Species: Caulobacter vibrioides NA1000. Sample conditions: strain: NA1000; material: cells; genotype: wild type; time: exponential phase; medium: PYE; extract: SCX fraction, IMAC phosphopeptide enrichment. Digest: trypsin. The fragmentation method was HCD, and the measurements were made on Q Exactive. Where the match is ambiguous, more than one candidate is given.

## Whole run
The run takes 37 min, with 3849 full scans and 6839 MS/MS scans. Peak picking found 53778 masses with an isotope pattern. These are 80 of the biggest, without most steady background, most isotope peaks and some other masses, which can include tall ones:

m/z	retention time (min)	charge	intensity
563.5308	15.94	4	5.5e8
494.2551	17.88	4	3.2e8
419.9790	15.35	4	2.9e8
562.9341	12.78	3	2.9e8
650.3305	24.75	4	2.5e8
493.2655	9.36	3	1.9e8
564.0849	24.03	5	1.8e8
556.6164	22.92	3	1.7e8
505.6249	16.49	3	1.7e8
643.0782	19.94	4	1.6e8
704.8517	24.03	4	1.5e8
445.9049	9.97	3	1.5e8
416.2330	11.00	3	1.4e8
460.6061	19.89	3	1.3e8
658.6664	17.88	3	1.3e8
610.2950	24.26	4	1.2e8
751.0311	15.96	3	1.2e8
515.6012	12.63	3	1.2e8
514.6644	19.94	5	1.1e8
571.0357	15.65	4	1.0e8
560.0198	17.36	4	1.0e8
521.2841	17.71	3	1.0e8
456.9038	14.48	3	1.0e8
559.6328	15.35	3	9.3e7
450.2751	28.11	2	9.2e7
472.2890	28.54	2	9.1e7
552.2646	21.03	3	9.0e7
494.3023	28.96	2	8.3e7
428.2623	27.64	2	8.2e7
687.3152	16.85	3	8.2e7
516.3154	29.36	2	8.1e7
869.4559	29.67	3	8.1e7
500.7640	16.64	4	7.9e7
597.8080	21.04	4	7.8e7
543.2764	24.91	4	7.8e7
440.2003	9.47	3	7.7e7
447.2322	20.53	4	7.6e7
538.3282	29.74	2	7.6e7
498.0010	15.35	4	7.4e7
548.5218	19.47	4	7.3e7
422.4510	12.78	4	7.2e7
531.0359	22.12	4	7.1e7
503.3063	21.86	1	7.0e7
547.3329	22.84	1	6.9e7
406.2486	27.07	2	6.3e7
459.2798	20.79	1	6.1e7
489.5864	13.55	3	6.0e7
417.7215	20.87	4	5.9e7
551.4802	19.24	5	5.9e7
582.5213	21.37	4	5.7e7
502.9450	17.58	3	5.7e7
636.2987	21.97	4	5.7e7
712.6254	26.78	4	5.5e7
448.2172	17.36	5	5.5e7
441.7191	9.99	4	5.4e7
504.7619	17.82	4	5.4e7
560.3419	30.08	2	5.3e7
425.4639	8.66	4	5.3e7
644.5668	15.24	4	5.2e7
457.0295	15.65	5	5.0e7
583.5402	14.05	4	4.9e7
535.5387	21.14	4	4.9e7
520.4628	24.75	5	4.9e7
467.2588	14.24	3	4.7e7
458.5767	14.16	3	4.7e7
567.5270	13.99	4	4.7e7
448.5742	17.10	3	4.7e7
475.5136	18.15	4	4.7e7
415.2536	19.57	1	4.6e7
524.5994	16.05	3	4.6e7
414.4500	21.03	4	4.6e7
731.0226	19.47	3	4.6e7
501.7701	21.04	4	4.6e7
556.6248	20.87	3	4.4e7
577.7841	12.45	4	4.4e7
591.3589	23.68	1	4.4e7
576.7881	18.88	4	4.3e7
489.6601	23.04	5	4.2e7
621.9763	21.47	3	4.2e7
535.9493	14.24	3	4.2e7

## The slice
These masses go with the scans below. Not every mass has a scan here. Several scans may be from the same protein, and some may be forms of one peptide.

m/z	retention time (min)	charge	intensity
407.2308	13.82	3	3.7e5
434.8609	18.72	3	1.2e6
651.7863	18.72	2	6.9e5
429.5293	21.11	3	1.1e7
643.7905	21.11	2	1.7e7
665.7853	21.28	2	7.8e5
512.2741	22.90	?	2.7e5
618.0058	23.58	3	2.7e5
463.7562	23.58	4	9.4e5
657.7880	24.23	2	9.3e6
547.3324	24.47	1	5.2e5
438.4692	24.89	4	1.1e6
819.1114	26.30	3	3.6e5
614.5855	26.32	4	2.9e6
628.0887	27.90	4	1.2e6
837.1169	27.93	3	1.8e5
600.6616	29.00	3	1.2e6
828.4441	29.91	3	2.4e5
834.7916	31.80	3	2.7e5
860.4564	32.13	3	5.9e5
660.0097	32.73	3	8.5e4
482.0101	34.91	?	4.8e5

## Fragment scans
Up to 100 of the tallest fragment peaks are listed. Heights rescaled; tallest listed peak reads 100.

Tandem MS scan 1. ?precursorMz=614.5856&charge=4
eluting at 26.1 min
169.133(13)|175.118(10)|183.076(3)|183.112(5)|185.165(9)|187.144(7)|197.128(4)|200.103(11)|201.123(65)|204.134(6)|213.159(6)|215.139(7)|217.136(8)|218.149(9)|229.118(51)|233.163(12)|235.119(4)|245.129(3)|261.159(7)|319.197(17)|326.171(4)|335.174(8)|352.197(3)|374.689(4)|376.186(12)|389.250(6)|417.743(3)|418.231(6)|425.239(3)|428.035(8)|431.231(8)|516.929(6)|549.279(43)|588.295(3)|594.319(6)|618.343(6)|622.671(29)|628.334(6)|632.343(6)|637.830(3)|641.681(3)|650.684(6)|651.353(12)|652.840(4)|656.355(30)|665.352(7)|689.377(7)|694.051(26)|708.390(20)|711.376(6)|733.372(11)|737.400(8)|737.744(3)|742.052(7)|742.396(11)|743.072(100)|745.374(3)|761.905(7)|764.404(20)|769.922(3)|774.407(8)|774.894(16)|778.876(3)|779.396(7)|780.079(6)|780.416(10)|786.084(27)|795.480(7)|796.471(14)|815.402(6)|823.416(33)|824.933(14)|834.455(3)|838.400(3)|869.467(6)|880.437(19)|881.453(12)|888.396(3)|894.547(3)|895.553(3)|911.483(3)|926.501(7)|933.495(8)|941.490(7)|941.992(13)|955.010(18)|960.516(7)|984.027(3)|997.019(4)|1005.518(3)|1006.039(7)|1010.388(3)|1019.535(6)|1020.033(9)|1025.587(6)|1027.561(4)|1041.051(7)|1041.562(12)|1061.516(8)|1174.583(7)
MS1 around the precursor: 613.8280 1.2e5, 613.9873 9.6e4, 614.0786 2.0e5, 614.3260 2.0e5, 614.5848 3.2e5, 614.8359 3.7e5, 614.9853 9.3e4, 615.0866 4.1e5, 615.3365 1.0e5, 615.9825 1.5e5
Possible peptides: {"VEFLTPPRVDLERVDVVGDTAK": 0.90}
Peak identities:
| m/z | ion |
|---|---|
| 218.149 | y2 |
| 319.197 | y3 |
| 689.377 | y7 |
| 651.353 | y12²⁺ |
| 984.027 | y18²⁺ |
| 656.355 | y18³⁺ |
| 694.051 | y19³⁺ |
| 743.072 | y20³⁺ |
| 786.084 | y21³⁺ |
| 229.118 | b2 |
| 376.186 | b3 |
| 933.495 | b16²⁺ |
| 622.671 | b16³⁺ |
| 1041.562 | y10-H2O |
| 201.123 | a2 |

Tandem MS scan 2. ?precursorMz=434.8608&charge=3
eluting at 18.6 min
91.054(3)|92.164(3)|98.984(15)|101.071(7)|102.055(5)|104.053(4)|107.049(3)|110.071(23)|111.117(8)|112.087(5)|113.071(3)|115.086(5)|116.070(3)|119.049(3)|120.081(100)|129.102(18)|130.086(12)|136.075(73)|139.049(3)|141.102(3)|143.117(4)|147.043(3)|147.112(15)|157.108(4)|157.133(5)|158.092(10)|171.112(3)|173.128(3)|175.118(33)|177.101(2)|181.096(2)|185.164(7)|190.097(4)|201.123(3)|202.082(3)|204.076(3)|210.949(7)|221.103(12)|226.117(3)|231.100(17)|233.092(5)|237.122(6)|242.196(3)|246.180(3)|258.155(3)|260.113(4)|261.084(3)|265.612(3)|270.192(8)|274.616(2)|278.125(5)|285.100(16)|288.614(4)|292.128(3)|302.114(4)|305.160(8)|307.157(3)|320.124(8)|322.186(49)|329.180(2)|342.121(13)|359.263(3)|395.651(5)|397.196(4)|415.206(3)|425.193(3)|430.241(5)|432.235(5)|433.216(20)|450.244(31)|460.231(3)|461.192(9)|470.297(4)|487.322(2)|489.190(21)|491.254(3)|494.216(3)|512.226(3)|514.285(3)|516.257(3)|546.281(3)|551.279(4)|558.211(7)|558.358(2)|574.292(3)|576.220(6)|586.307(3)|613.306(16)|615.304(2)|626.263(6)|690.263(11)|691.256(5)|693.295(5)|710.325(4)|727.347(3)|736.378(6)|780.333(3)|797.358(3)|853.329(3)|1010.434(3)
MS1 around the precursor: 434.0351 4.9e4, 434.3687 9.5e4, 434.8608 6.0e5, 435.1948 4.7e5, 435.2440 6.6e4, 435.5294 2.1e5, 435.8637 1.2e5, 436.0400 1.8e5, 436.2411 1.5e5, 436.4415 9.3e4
Possible peptides: {"HM(ox)GFSNYQFR": 0.99}
Peak identities:
| m/z | ion |
|---|---|
| 175.118 | y1 |
| 322.186 | y2 |
| 450.244 | y3 |
| 613.306 | y4 |
| 307.157 | y4²⁺ |
| 727.347 | y5 |
| 285.100 | b2 |
| 342.121 | b3 |
| 489.190 | b4 |
| 576.220 | b5 |
| 288.614 | b5²⁺ |
| 690.263 | b6 |
| 853.329 | b7 |
| 157.108 | y1-H2O |
| 158.092 | y1-NH3 |
| 305.160 | y2-NH3 |
| 432.235 | y3-H2O |
| 433.216 | y3-NH3 |
| 710.325 | y5-NH3 |
| 797.358 | y6-NH3 |
| 221.103 | b2-CH4SO |
| 278.125 | b3-CH4SO |
| 425.193 | b4-CH4SO |
| 512.226 | b5-CH4SO |
| 558.211 | b5-H2O |
| 626.263 | b6-CH4SO |
| 461.192 | a4 |
| 202.082 | internal SN |
| 292.128 | internal YQ |
| 101.071 | Imm-Q |
| 104.053 | Imm-M |
| 110.071 | Imm-H |
| 112.087 | Imm-R-NH3 |
| 120.081 | Imm-F |
| 136.075 | Imm-Y |

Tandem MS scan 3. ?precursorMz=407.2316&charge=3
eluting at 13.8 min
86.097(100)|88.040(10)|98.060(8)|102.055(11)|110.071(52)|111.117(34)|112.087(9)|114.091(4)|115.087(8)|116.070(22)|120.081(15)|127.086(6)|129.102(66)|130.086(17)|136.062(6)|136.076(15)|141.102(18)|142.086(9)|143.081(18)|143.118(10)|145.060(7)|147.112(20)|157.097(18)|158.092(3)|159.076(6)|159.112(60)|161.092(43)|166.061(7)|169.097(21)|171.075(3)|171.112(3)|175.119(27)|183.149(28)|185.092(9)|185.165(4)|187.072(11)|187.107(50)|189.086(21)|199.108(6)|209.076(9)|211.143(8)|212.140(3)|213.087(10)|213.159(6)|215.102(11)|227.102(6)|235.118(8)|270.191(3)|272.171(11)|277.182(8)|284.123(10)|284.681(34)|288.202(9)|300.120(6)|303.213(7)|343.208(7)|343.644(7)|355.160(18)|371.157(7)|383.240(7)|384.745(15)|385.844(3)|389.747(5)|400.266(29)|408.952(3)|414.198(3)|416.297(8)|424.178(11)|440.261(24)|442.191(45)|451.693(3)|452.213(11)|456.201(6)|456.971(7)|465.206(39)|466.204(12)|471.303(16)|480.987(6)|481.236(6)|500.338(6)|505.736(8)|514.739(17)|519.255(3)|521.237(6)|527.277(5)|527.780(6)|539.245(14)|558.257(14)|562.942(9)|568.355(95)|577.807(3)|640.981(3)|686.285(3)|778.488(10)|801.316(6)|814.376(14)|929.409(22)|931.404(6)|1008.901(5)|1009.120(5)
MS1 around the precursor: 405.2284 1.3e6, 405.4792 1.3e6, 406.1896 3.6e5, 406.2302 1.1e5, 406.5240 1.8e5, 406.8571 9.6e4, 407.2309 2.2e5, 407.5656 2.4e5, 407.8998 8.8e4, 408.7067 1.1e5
Possible peptides: {"SPDAAPLPAPRK": 0.99}
Peak identities:
| m/z | ion |
|---|---|
| 147.112 | y1 |
| 303.213 | y2 |
| 400.266 | y3 |
| 471.303 | y4 |
| 568.355 | y5 |
| 284.681 | y5²⁺ |
| 778.488 | y7 |
| 389.747 | y7²⁺ |
| 185.092 | b2 |
| 300.120 | b3 |
| 371.157 | b4 |
| 442.191 | b5 |
| 539.245 | b6 |
| 129.102 | y1-H2O |
| 130.086 | y1-NH3 |
| 383.240 | y3-NH3 |
| 424.178 | b5-H2O |
| 521.237 | b6-H2O |
| 157.097 | a2 |
| 414.198 | a5 |
| 284.123 | internal PDA |
| 355.160 | internal PDAA |
| 452.213 | internal PDAAP |
| 86.097 | Imm-L/I |
| 88.040 | Imm-D |
| 112.087 | Imm-R-NH3 |

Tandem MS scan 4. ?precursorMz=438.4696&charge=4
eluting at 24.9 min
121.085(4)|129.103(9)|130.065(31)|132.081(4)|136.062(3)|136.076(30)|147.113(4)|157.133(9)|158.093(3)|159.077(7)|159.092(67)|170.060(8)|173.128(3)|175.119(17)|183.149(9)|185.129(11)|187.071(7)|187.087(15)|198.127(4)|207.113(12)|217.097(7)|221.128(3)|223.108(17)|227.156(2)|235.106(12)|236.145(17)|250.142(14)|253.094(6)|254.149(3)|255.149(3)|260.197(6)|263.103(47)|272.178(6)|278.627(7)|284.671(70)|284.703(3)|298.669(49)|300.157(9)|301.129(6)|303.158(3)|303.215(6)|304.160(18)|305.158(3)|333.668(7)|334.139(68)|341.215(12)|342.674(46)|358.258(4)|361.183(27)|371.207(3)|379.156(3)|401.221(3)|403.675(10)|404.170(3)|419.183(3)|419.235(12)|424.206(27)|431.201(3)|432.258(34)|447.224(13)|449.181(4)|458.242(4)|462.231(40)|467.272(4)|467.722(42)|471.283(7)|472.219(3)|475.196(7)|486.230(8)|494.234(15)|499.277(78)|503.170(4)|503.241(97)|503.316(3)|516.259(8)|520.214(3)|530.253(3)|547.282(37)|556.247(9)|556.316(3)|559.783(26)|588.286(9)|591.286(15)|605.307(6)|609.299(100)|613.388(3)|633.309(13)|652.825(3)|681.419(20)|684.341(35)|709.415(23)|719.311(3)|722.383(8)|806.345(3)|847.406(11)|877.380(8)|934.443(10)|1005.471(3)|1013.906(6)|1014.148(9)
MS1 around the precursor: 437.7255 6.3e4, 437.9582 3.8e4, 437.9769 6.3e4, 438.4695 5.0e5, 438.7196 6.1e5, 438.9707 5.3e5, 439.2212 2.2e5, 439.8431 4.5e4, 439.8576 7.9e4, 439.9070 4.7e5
Possible peptides: {"FDALWLASYHDERK": 0.99}
Peak identities:
| m/z | ion |
|---|---|
| 147.113 | y1 |
| 303.215 | y2 |
| 432.258 | y3 |
| 547.282 | y4 |
| 684.341 | y5 |
| 342.674 | y5²⁺ |
| 847.406 | y6 |
| 424.206 | y6²⁺ |
| 934.443 | y7 |
| 467.722 | y7²⁺ |
| 1005.471 | y8 |
| 503.241 | y8²⁺ |
| 559.783 | y9²⁺ |
| 652.825 | y10²⁺ |
| 263.103 | b2 |
| 334.139 | b3 |
| 447.224 | b4 |
| 633.309 | b5 |
| 129.103 | y1-H2O |
| 530.253 | y4-NH3 |
| 333.668 | y5-H2O²⁺ |
| 494.234 | y8-H2O²⁺ |
| 235.106 | a2 |
| 605.307 | a5 |
| 157.133 | internal AL-CO |
| 159.077 | internal AS |
| 185.129 | internal AL |
| 187.071 | internal DA |
| 253.094 | internal HD |
| 300.157 | internal DAL |
| 301.129 | internal YH |
| 371.207 | internal ALW |
| 458.242 | internal WLAS |
| 136.076 | Imm-Y |
| 159.092 | Imm-W |

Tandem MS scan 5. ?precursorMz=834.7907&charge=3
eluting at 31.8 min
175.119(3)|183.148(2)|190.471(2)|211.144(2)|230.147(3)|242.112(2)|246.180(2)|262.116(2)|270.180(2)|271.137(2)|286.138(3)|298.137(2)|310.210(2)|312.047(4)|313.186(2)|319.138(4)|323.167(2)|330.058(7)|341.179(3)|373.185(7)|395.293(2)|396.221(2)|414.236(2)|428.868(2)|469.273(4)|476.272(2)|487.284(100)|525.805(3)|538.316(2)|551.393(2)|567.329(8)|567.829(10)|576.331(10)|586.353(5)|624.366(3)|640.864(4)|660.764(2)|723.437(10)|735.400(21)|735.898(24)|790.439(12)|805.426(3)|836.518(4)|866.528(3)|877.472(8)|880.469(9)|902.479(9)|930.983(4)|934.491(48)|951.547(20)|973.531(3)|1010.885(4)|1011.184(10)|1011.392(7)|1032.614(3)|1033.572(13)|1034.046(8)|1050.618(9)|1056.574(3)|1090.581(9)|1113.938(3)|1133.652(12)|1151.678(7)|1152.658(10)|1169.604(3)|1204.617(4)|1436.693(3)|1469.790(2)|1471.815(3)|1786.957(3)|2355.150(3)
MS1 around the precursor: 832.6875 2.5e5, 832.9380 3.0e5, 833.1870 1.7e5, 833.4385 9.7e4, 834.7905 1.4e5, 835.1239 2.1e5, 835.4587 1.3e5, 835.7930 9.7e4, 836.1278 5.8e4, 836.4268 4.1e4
Possible peptides: {"(fo)-GVTKPIVLDVTFNGVGSGFVPGSVK": 0.80}
Peak identities:
| m/z | ion |
|---|---|
| 246.180 | y2 |
| 487.284 | y5 |
| 586.353 | y6 |
| 790.439 | y8 |
| 877.472 | y9 |
| 934.491 | y10 |
| 1033.572 | y11 |
| 1090.581 | y12 |
| 1204.617 | y13 |
| 286.138 | b3 |
| 414.236 | b4 |
| 624.366 | b6 |
| 723.437 | b7 |
| 836.518 | b8 |
| 951.547 | b9 |
| 476.272 | b9²⁺ |
| 1050.618 | b10 |
| 525.805 | b10²⁺ |
| 576.331 | b11²⁺ |
| 1469.790 | b14 |
| 735.400 | b14²⁺ |
| 469.273 | y5-H2O |
| 930.983 | y19-H2O²⁺ |
| 396.221 | b4-H2O |
| 1032.614 | b10-H2O |
| 1133.652 | b11-H2O |
| 567.329 | b11-H2O²⁺ |
| 640.864 | b12-H2O²⁺ |
| 1169.604 | b24-H2O²⁺ |
| 183.148 | internal PI-CO |
| 211.144 | internal PI |
| 230.147 | internal TK |
| 242.112 | internal PGS |
| 262.116 | internal FN |
| 271.137 | internal NGV |
| 310.210 | internal PIV |
| 319.138 | internal FNG |
| 341.179 | internal VPGS |
| 538.316 | internal PIVLD |
| 567.829 | b11-H2O²⁺ iso1 |
| 735.898 | b14²⁺ iso1 |

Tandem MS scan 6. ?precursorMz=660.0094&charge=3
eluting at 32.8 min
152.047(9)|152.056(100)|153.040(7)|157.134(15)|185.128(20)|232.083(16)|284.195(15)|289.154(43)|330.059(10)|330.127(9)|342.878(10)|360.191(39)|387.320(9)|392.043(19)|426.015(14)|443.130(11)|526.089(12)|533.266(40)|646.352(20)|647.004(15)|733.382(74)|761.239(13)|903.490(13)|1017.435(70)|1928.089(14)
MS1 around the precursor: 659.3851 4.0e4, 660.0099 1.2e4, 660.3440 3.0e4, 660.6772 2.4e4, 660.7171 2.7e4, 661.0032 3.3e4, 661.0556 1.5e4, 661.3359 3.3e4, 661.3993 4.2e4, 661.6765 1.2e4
Possible peptides: {"ALVVDDVFDTGLSLSEAAR": 0.90}
Peak identities:
| m/z | ion |
|---|---|
| 533.266 | y5 |
| 646.352 | y6 |
| 733.382 | y7 |
| 903.490 | y9 |
| 185.128 | b2 |
| 284.195 | b3 |
| 157.134 | a2 |
| 330.127 | internal VDD |

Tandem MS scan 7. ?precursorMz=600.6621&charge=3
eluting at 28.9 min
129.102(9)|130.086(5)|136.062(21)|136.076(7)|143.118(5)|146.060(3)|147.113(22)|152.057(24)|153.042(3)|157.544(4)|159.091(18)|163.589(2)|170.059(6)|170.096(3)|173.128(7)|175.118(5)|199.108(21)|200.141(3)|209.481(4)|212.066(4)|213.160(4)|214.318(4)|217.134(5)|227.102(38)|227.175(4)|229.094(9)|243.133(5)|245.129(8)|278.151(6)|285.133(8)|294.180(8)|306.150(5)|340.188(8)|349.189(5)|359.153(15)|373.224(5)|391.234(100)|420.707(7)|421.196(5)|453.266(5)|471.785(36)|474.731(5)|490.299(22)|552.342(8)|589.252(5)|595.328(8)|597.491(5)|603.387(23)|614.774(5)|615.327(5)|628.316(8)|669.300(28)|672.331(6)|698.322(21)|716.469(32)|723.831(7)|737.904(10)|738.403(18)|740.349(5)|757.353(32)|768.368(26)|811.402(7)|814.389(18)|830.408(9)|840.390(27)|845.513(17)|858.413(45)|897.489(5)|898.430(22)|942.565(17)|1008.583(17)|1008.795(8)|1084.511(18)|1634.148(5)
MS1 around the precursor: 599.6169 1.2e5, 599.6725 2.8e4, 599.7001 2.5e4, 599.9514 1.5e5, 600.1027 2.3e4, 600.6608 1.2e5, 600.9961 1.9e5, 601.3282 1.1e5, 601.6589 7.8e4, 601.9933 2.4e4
Possible peptides: {"WGRLDETPELIVPFK": 0.99}
Peak identities:
| m/z | ion |
|---|---|
| 147.113 | y1 |
| 294.180 | y2 |
| 391.234 | y3 |
| 490.299 | y4 |
| 603.387 | y5 |
| 716.469 | y6 |
| 845.513 | y7 |
| 942.565 | y8 |
| 471.785 | y8²⁺ |
| 628.316 | b5 |
| 757.353 | b6 |
| 858.413 | b7 |
| 1084.511 | b9 |
| 129.102 | y1-H2O |
| 130.086 | y1-NH3 |
| 373.224 | y3-H2O |
| 306.150 | b5-NH3²⁺ |
| 740.349 | b6-NH3 |
| 840.390 | b7-H2O |
| 420.707 | b7-H2O²⁺ |
| 421.196 | b7-NH3²⁺ |
| 199.108 | internal TP |
| 213.160 | internal IV |
| 217.134 | internal PF-CO |
| 227.102 | internal PE |
| 227.175 | internal LI |
| 243.133 | internal EL |
| 245.129 | internal PF |
| 340.188 | internal PEL |
| 552.342 | internal PELIV |
| 159.091 | Imm-W |
Probably co-isolated: HFPTGEVMSIYDAAMK [z=3] - y2 278.151, b2 285.133, y3 349.189, b6 669.300, y6 698.322, b7 768.368, y7 811.402, y8 898.430

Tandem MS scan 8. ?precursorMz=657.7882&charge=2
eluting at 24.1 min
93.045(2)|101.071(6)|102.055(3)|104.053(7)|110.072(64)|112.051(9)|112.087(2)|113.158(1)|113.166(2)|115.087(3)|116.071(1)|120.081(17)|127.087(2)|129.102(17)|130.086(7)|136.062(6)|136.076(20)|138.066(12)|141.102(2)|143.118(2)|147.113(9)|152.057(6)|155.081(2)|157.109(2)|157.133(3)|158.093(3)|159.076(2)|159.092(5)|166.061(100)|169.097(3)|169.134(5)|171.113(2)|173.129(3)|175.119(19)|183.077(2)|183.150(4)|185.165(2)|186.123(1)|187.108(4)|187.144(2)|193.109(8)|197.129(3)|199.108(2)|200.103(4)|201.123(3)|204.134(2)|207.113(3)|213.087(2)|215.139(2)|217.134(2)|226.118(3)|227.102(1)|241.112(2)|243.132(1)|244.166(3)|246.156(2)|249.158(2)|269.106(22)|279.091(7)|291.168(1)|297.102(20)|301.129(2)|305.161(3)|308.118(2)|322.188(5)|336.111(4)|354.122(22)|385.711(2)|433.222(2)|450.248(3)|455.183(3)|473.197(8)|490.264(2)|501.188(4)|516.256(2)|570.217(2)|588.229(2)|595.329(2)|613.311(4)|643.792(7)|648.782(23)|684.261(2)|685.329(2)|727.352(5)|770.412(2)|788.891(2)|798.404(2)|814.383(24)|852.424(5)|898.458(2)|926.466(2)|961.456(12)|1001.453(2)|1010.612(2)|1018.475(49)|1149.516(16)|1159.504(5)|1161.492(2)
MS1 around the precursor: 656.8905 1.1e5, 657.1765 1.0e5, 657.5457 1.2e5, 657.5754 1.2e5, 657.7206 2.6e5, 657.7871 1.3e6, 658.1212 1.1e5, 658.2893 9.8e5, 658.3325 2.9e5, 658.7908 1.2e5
Against scan 2, the neutral mass is about 12.00 Da heavier. Shared peaks include scan 2's y1, y2, y3, y4 and y5. Moved by the same mass: scan 2's b2 to 297.102, b3 to 354.122, b4 to 501.188, b5 to 588.229.
Possible peptides: {"(fo)-HMGFSNYQFR": 0.90}
Peak identities:
| m/z | ion |
|---|---|
| 175.119 | y1 |
| 322.188 | y2 |
| 450.248 | y3 |
| 613.311 | y4 |
| 727.352 | y5 |
| 814.383 | y6 |
| 961.456 | y7 |
| 1018.475 | y8 |
| 1149.516 | y9 |
| 166.061 | b1 |
| 297.102 | b2 |
| 354.122 | b3 |
| 501.188 | b4 |
| 588.229 | b5 |
| 157.109 | y1-H2O |
| 158.093 | y1-NH3 |
| 305.161 | y2-NH3 |
| 433.222 | y3-NH3 |
| 1001.453 | y8-NH3 |
| 279.091 | b2-H2O |
| 336.111 | b3-H2O |
| 570.217 | b5-H2O |
| 684.261 | b6-H2O |
| 138.066 | a1 |
| 269.106 | a2 |
| 473.197 | a4 |
| 648.782 | prec-H2O²⁺ |
| 101.071 | Imm-Q |
| 104.053 | Imm-M |
| 110.072 | Imm-H |
| 112.087 | Imm-R-NH3 |
| 120.081 | Imm-F |
| 136.076 | Imm-Y |

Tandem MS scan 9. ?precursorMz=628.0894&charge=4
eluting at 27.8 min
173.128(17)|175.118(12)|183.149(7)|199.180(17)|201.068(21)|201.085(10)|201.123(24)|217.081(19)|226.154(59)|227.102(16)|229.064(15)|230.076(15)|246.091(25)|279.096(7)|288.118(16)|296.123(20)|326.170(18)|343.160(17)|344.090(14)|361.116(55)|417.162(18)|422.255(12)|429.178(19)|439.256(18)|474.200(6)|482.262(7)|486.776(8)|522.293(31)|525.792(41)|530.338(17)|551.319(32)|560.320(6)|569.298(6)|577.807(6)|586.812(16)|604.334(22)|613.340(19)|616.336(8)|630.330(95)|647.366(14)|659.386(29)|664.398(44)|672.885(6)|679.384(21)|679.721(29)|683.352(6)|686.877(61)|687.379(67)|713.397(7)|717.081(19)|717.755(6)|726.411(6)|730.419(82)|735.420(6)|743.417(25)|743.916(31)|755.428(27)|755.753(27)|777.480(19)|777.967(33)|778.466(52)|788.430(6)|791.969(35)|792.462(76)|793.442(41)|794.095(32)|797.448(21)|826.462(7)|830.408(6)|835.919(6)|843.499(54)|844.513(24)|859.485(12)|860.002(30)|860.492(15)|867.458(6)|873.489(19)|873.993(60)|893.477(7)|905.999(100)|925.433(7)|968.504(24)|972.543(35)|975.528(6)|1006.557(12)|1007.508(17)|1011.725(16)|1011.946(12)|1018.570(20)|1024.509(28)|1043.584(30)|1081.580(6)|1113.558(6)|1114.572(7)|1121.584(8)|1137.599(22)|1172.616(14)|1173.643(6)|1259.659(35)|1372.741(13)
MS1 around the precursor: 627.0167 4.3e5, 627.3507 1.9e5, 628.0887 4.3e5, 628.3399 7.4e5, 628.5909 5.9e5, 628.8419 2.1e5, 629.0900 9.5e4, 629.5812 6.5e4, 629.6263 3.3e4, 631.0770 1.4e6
Possible peptides: {"MNDLPKPEVLISEAEIAERVQK": 0.99}
Peak identities:
| m/z | ion |
|---|---|
| 530.338 | y4 |
| 659.386 | y5 |
| 730.419 | y6 |
| 843.499 | y7 |
| 422.255 | y7²⁺ |
| 972.543 | y8 |
| 486.776 | y8²⁺ |
| 1043.584 | y9 |
| 522.293 | y9²⁺ |
| 1172.616 | y10 |
| 586.812 | y10²⁺ |
| 1259.659 | y11 |
| 630.330 | y11²⁺ |
| 1372.741 | y12 |
| 686.877 | y12²⁺ |
| 743.417 | y13²⁺ |
| 905.999 | y16²⁺ |
| 604.334 | y16³⁺ |
| 1018.570 | y18²⁺ |
| 679.384 | y18³⁺ |
| 717.081 | y19³⁺ |
| 755.428 | y20³⁺ |
| 793.442 | y21³⁺ |
| 246.091 | b2 |
| 361.116 | b3 |
| 474.200 | b4 |
| 925.433 | b8 |
| 1024.509 | b9 |
| 1137.599 | b10 |
| 569.298 | b10²⁺ |
| 713.397 | y6-NH3 |
| 577.807 | y10-H2O²⁺ |
| 229.064 | b2-NH3 |
| 344.090 | b3-NH3 |
| 173.128 | internal IS-CO |
| 201.085 | internal EA |
| 201.123 | internal IS |
| 217.081 | internal SE |
| 226.154 | internal PK |
| 227.102 | internal PE |
| 230.076 | internal ND |
| 288.118 | internal SEA |
| 326.170 | internal DLP |
| 343.160 | internal NDL |
| 417.162 | internal SEAE |
| 439.256 | internal PEVL |
| 551.319 | internal PKPEV |
| 664.398 | internal PKPEVL |
| 679.721 | y18³⁺ iso1 |
| 687.379 | y12²⁺ iso1 |
| 743.916 | y13²⁺ iso1 |

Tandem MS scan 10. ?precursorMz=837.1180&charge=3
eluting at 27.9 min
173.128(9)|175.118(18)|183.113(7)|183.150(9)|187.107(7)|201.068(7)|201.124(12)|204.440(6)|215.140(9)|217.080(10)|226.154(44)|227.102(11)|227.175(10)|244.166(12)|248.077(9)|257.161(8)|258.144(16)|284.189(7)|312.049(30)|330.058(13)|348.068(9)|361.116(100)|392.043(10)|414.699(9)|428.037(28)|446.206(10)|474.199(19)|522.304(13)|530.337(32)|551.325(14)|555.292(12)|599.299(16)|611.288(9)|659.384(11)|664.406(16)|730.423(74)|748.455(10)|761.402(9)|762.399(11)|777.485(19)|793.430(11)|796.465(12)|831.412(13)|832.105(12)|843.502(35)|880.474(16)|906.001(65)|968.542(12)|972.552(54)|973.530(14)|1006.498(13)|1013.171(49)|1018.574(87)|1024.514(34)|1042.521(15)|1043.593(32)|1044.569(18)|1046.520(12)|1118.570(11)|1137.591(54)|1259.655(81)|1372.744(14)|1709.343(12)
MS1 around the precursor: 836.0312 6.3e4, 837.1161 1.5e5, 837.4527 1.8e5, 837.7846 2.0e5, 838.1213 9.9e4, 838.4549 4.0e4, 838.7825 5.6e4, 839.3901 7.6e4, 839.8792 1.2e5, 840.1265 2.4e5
The same neutral mass as scan 9, in a different charge state and at about the same time. Shared peaks include that scan's y7, y8, y9, y9²⁺, y11, y12, y16²⁺ and y18²⁺.
Possible peptides: {"MNDLPKPEVLISEAEIAERVQK": 0.99}
Peak identities:
| m/z | ion |
|---|---|
| 530.337 | y4 |
| 659.384 | y5 |
| 730.423 | y6 |
| 843.502 | y7 |
| 972.552 | y8 |
| 1043.593 | y9 |
| 522.304 | y9²⁺ |
| 1259.655 | y11 |
| 1372.744 | y12 |
| 906.001 | y16²⁺ |
| 1018.574 | y18²⁺ |
| 361.116 | b3 |
| 474.199 | b4 |
| 1024.514 | b9 |
| 1137.591 | b10 |
| 258.144 | y2-NH3 |
| 257.161 | y4-NH3²⁺ |
| 1006.498 | b9-H2O |
| 446.206 | a4 |
| 173.128 | internal IS-CO |
| 183.113 | internal IS-H2O |
| 201.124 | internal IS |
| 217.080 | internal SE |
| 226.154 | internal PK |
| 227.102 | internal PE |
| 227.175 | internal LI |
| 664.406 | internal PKPEVL |

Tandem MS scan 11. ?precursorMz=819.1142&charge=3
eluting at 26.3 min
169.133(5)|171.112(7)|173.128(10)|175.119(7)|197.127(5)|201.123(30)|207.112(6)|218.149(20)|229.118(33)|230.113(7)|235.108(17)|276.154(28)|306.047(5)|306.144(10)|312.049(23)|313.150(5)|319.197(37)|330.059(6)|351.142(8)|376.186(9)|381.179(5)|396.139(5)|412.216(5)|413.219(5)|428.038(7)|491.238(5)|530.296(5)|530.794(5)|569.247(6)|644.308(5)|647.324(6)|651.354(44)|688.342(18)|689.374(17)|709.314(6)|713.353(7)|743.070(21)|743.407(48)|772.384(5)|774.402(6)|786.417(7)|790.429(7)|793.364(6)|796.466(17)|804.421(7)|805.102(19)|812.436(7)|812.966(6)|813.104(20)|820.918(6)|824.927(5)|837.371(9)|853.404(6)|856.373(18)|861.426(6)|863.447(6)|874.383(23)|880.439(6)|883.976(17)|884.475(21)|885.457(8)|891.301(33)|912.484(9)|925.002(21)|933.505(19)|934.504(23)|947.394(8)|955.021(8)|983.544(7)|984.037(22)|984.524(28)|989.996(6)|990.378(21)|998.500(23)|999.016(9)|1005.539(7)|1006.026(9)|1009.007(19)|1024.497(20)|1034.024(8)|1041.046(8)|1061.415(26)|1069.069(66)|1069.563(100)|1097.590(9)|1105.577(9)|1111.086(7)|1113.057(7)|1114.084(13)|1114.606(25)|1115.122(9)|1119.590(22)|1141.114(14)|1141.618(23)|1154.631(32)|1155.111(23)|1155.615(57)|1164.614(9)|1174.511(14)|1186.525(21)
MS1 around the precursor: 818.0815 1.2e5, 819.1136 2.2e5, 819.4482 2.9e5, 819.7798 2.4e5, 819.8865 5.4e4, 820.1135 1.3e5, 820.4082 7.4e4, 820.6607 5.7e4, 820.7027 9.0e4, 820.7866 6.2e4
Same neutral mass as scan 1, at another charge and at about the same time. The peaks in common include scan 1's b3, b16²⁺, y2, y3, y7, y12²⁺, y18²⁺ and y20³⁺.
Possible peptides: {"VEFLTPPRVDLERVDVVGDTAK": 0.99}
Peak identities:
| m/z | ion |
|---|---|
| 218.149 | y2 |
| 319.197 | y3 |
| 491.238 | y5 |
| 689.374 | y7 |
| 804.421 | y8 |
| 530.296 | y10²⁺ |
| 651.354 | y12²⁺ |
| 984.037 | y18²⁺ |
| 743.070 | y20³⁺ |
| 229.118 | b2 |
| 376.186 | b3 |
| 1154.631 | b10 |
| 883.976 | b15²⁺ |
| 933.505 | b16²⁺ |
| 1069.069 | b19²⁺ |
| 1119.590 | b20²⁺ |
| 1155.111 | b21²⁺ |
| 885.457 | y9-H2O |
| 1105.577 | y20-NH3²⁺ |
| 925.002 | b16-NH3²⁺ |
| 1111.086 | b20-NH3²⁺ |
| 201.123 | a2 |
| 813.104 | prec-H2O³⁺ |
| 530.794 | y10²⁺ iso1 |
| 743.407 | y20³⁺ iso1 |
| 884.475 | b15²⁺ iso1 |
| 1069.563 | b19²⁺ iso1 |
| 1155.615 | b21²⁺ iso1 |

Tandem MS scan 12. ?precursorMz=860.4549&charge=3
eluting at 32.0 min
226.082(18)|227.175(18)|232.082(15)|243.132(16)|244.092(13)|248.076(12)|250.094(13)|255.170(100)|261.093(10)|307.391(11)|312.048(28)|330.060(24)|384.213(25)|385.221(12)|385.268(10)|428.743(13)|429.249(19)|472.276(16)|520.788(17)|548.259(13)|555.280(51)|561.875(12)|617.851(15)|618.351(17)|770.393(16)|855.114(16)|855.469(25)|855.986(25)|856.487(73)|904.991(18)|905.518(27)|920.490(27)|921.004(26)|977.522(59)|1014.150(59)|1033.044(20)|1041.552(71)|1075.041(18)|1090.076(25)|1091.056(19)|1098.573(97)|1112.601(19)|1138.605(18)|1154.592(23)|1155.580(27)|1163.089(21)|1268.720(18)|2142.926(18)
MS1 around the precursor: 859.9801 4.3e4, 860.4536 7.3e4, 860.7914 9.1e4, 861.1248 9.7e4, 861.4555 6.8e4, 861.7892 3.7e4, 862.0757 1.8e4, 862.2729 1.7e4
Possible peptides: {"INQAQARERGTEITLEIDPATPR": 0.35}
Peak identities:
| m/z | ion |
|---|---|
| 385.221 | y7²⁺ |
| 1112.601 | y10 |
| 977.522 | y17²⁺ |
| 555.280 | b5 |
| 1154.592 | b21²⁺ |

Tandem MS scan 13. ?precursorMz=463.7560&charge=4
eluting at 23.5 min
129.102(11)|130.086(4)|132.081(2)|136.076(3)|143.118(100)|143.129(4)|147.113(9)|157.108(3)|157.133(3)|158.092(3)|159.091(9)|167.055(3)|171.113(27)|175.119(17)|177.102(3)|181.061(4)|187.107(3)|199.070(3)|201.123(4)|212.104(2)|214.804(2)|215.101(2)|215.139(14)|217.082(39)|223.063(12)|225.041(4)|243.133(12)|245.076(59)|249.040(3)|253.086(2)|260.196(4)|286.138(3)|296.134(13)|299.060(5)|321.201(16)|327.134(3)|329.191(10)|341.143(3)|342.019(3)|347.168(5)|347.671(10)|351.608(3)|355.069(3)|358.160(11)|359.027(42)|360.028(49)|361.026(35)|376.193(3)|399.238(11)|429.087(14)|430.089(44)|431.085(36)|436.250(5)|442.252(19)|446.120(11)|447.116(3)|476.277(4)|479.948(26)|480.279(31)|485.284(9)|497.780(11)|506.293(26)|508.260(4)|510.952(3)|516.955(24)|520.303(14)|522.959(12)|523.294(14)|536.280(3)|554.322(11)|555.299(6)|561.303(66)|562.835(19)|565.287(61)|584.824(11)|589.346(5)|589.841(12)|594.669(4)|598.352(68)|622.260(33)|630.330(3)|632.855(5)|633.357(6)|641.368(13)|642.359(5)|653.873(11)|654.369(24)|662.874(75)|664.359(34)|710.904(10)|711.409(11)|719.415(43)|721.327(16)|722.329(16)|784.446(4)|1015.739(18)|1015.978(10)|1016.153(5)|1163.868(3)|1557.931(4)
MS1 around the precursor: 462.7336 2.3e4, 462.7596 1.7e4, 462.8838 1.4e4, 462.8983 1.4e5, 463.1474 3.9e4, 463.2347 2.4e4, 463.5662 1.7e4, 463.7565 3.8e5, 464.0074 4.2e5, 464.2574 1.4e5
Possible peptides: {"AVDELEALGAIERRPGR": 0.99}
Peak identities:
| m/z | ion |
|---|---|
| 175.119 | y1 |
| 329.191 | y3 |
| 321.201 | y5²⁺ |
| 506.293 | y9²⁺ |
| 562.835 | y10²⁺ |
| 598.352 | y11²⁺ |
| 399.238 | y11³⁺ |
| 662.874 | y12²⁺ |
| 442.252 | y12³⁺ |
| 719.415 | y13²⁺ |
| 479.948 | y13³⁺ |
| 522.959 | y14³⁺ |
| 561.303 | y15³⁺ |
| 171.113 | b2 |
| 286.138 | b3 |
| 157.108 | y1-H2O |
| 158.092 | y1-NH3 |
| 497.780 | y9-NH3²⁺ |
| 554.322 | y10-NH3²⁺ |
| 589.346 | y11-H2O²⁺ |
| 589.841 | y11-NH3²⁺ |
| 653.873 | y12-H2O²⁺ |
| 710.904 | y13-NH3²⁺ |
| 143.118 | a2 |
| 187.107 | internal VD-CO |
| 215.101 | internal VD |
| 215.139 | internal EL-CO |
| 217.082 | internal DE-CO |
| 243.133 | internal EL |
| 245.076 | internal DE |
| 358.160 | internal DEL |
| 480.279 | y13³⁺ iso1 |
| 523.294 | y14³⁺ iso1 |
| 711.409 | y13-NH3²⁺ iso1 |

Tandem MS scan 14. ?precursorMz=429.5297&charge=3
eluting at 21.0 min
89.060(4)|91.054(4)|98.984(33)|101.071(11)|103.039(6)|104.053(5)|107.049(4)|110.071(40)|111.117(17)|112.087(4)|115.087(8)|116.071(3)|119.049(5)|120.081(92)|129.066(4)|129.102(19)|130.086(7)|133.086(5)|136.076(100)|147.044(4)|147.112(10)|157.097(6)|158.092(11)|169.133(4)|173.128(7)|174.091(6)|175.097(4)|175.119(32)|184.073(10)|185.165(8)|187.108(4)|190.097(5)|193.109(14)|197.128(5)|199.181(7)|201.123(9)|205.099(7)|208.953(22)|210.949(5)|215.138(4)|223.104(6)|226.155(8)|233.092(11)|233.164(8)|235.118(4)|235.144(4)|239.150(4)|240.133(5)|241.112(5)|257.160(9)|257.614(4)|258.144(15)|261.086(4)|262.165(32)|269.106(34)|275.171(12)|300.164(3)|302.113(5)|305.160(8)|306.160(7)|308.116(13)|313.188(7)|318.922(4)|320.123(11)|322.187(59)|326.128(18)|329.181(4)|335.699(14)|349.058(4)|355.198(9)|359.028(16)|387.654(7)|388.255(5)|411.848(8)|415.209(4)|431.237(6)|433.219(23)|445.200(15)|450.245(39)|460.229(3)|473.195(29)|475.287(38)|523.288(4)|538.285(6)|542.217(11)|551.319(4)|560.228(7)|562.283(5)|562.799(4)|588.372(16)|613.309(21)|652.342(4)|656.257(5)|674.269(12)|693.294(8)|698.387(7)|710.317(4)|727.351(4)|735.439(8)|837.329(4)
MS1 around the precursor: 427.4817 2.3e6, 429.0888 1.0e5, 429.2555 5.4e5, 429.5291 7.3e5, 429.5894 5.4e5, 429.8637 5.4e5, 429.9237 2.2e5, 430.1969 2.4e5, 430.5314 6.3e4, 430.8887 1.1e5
Relative to scan 2, the neutral mass is about 15.99 Da lighter. The peaks in common include scan 2's y1, y2, y3, y4 and y5. Moved by the same mass: that scan's b2 to 269.106, b3 to 326.128, b4 to 473.195, b5 to 560.228, b6 to 674.269.
Possible peptides: {"HMGFSNYQFR": 0.99}
Peak identities:
| m/z | ion |
|---|---|
| 175.119 | y1 |
| 322.187 | y2 |
| 450.245 | y3 |
| 613.309 | y4 |
| 727.351 | y5 |
| 269.106 | b2 |
| 326.128 | b3 |
| 473.195 | b4 |
| 560.228 | b5 |
| 674.269 | b6 |
| 837.329 | b7 |
| 158.092 | y1-NH3 |
| 305.160 | y2-NH3 |
| 433.219 | y3-NH3 |
| 308.116 | b3-H2O |
| 542.217 | b5-H2O |
| 656.257 | b6-H2O |
| 241.112 | a2 |
| 445.200 | a4 |
| 205.099 | internal GF |
| 101.071 | Imm-Q |
| 104.053 | Imm-M |
| 110.071 | Imm-H |
| 112.087 | Imm-R-NH3 |
| 120.081 | Imm-F |
| 136.076 | Imm-Y |

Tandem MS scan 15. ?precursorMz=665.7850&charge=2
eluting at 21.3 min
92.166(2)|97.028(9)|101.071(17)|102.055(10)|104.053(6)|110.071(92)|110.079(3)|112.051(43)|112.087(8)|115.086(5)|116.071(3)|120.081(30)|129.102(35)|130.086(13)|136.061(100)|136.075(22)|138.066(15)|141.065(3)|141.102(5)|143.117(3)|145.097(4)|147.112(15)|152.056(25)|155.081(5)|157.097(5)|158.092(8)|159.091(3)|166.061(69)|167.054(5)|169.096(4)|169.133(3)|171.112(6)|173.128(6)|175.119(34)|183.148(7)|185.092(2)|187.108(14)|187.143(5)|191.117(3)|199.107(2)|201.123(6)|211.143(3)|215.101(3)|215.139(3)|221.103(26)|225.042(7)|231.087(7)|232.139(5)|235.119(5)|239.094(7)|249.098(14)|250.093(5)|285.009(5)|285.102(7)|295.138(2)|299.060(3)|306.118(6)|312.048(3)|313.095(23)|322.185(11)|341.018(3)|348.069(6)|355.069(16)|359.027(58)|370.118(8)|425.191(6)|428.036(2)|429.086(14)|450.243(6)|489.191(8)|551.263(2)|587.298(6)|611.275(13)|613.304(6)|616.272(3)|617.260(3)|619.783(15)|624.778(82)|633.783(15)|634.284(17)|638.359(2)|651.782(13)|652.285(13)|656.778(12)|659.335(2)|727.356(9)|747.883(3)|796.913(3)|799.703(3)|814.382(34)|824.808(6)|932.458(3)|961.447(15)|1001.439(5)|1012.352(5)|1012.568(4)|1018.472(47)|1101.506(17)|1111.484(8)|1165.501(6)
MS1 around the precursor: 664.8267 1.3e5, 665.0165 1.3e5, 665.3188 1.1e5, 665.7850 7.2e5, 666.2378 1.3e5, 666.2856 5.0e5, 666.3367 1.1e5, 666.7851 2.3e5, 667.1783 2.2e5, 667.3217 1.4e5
Relative to scan 8, the neutral mass is about 15.99 Da heavier. The peaks in common include scan 8's y1, y2, y3, y4, y5, y6, y7 and y8. Shifted by that mass: scan 8's b2 to 313.095, b3 to 370.118, y9 to 1165.501.
Possible peptides: {"(fo)-HM(ox)GFSNYQFR": 0.90}
Peak identities:
| m/z | ion |
|---|---|
| 175.119 | y1 |
| 322.185 | y2 |
| 450.243 | y3 |
| 613.304 | y4 |
| 727.356 | y5 |
| 814.382 | y6 |
| 961.447 | y7 |
| 1018.472 | y8 |
| 1165.501 | y9 |
| 166.061 | b1 |
| 313.095 | b2 |
| 370.118 | b3 |
| 158.092 | y1-NH3 |
| 1001.439 | y8-NH3 |
| 1101.506 | y9-CH4SO |
| 249.098 | b2-CH4SO |
| 306.118 | b3-CH4SO |
| 138.066 | a1 |
| 285.102 | a2 |
| 633.783 | prec-CH4SO²⁺ |
| 656.778 | prec-H2O²⁺ |
| 101.071 | Imm-Q |
| 104.053 | Imm-M |
| 110.071 | Imm-H |
| 112.087 | Imm-R-NH3 |
| 120.081 | Imm-F |
| 136.075 | Imm-Y |
| 634.284 | prec-CH4SO²⁺ iso1 |

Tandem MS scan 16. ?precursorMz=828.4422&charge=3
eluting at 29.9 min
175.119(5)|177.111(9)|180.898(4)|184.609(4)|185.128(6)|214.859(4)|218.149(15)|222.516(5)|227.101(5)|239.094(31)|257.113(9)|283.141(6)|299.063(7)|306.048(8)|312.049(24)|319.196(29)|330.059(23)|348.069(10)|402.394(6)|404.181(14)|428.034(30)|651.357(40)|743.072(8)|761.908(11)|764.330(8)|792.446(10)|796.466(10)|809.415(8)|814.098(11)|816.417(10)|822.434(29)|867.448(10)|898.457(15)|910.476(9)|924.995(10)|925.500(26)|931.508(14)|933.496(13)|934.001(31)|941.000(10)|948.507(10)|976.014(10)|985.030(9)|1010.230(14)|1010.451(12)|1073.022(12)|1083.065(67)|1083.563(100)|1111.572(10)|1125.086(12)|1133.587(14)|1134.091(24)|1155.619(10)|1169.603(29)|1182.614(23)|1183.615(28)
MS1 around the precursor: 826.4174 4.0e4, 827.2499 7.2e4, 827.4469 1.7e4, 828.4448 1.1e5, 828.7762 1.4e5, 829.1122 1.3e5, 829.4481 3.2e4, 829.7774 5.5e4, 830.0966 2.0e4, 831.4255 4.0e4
Possible peptides: {"(fo)-VEFLTPPRVDLERVDVVGDTAK": 0.40}
Peak identities:
| m/z | ion |
|---|---|
| 218.149 | y2 |
| 319.196 | y3 |
| 651.357 | y12²⁺ |
| 933.496 | y17²⁺ |
| 743.072 | y20³⁺ |
| 257.113 | b2 |
| 404.181 | b3 |
| 1182.614 | b10 |
| 1083.065 | b19²⁺ |
| 1133.587 | b20²⁺ |
| 924.995 | y17-NH3²⁺ |
| 822.434 | prec-H2O³⁺ |
| 1083.563 | b19²⁺ iso1 |
| 1134.091 | b20²⁺ iso1 |
| 1183.615 | b10 iso1 |

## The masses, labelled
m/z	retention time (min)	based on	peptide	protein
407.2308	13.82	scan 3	SPDAAPLPAPRK	asd
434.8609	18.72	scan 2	HM(ox)GFSNYQFR	YceI-family periplasmic protein (A0A0H3CBR8)
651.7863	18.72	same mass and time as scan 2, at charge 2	HM(ox)GFSNYQFR	YceI-family periplasmic protein (A0A0H3CBR8)
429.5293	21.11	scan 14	HMGFSNYQFR	YceI-family periplasmic protein (A0A0H3CBR8)
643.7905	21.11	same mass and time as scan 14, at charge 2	HMGFSNYQFR	YceI-family periplasmic protein (A0A0H3CBR8)
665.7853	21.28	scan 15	(fo)-HM(ox)GFSNYQFR	YceI-family periplasmic protein (A0A0H3CBR8)
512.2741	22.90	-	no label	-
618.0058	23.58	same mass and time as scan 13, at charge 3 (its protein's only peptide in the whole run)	AVDELEALGAIERRPGR	MarR-family transcriptional regulator (A0A0H3C962) (rests on one peptide)
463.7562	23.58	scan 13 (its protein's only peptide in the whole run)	AVDELEALGAIERRPGR	MarR-family transcriptional regulator (A0A0H3C962) (rests on one peptide)
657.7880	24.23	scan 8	(fo)-HMGFSNYQFR	YceI-family periplasmic protein (A0A0H3CBR8)
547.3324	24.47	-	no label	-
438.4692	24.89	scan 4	FDALWLASYHDERK	Hypoxanthine-guanine phosphoribosyltransferase (A0A0H3CA25)
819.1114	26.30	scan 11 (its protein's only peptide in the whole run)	VEFLTPPRVDLERVDVVGDTAK	Tim44-like domain protein (A0A0H3CE89) (rests on one peptide)
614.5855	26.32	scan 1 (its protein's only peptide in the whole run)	VEFLTPPRVDLERVDVVGDTAK	Tim44-like domain protein (A0A0H3CE89) (rests on one peptide)
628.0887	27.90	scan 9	MNDLPKPEVLISEAEIAERVQK	Hypoxanthine-guanine phosphoribosyltransferase (A0A0H3CA25)
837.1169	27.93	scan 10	MNDLPKPEVLISEAEIAERVQK	Hypoxanthine-guanine phosphoribosyltransferase (A0A0H3CA25)
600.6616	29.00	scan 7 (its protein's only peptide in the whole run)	WGRLDETPELIVPFK	rppH (rests on one peptide)
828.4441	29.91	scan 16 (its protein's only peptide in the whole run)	(fo)-VEFLTPPRVDLERVDVVGDTAK (only a guess)	Tim44-like domain protein (A0A0H3CE89), if the peptide is right (rests on one peptide)
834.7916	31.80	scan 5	(fo)-GVTKPIVLDVTFNGVGSGFVPGSVK (uncertain)	YceI-family periplasmic protein (A0A0H3CBR8), if the peptide is right
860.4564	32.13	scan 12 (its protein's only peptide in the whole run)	INQAQARERGTEITLEIDPATPR (only a guess)	histidine kinase (A0A290N2Z3), if the peptide is right (rests on one peptide)
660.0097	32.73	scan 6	ALVVDDVFDTGLSLSEAAR	Hypoxanthine-guanine phosphoribosyltransferase (A0A0H3CA25)
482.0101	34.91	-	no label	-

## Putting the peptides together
- Scans 4, 6, 9 and 10: 3 peptides of Hypoxanthine-guanine phosphoribosyltransferase (CCNA_02297, A0A0H3CA25). These scans cover residues 18-39, 81-94 and 114-132 of its 193 residues.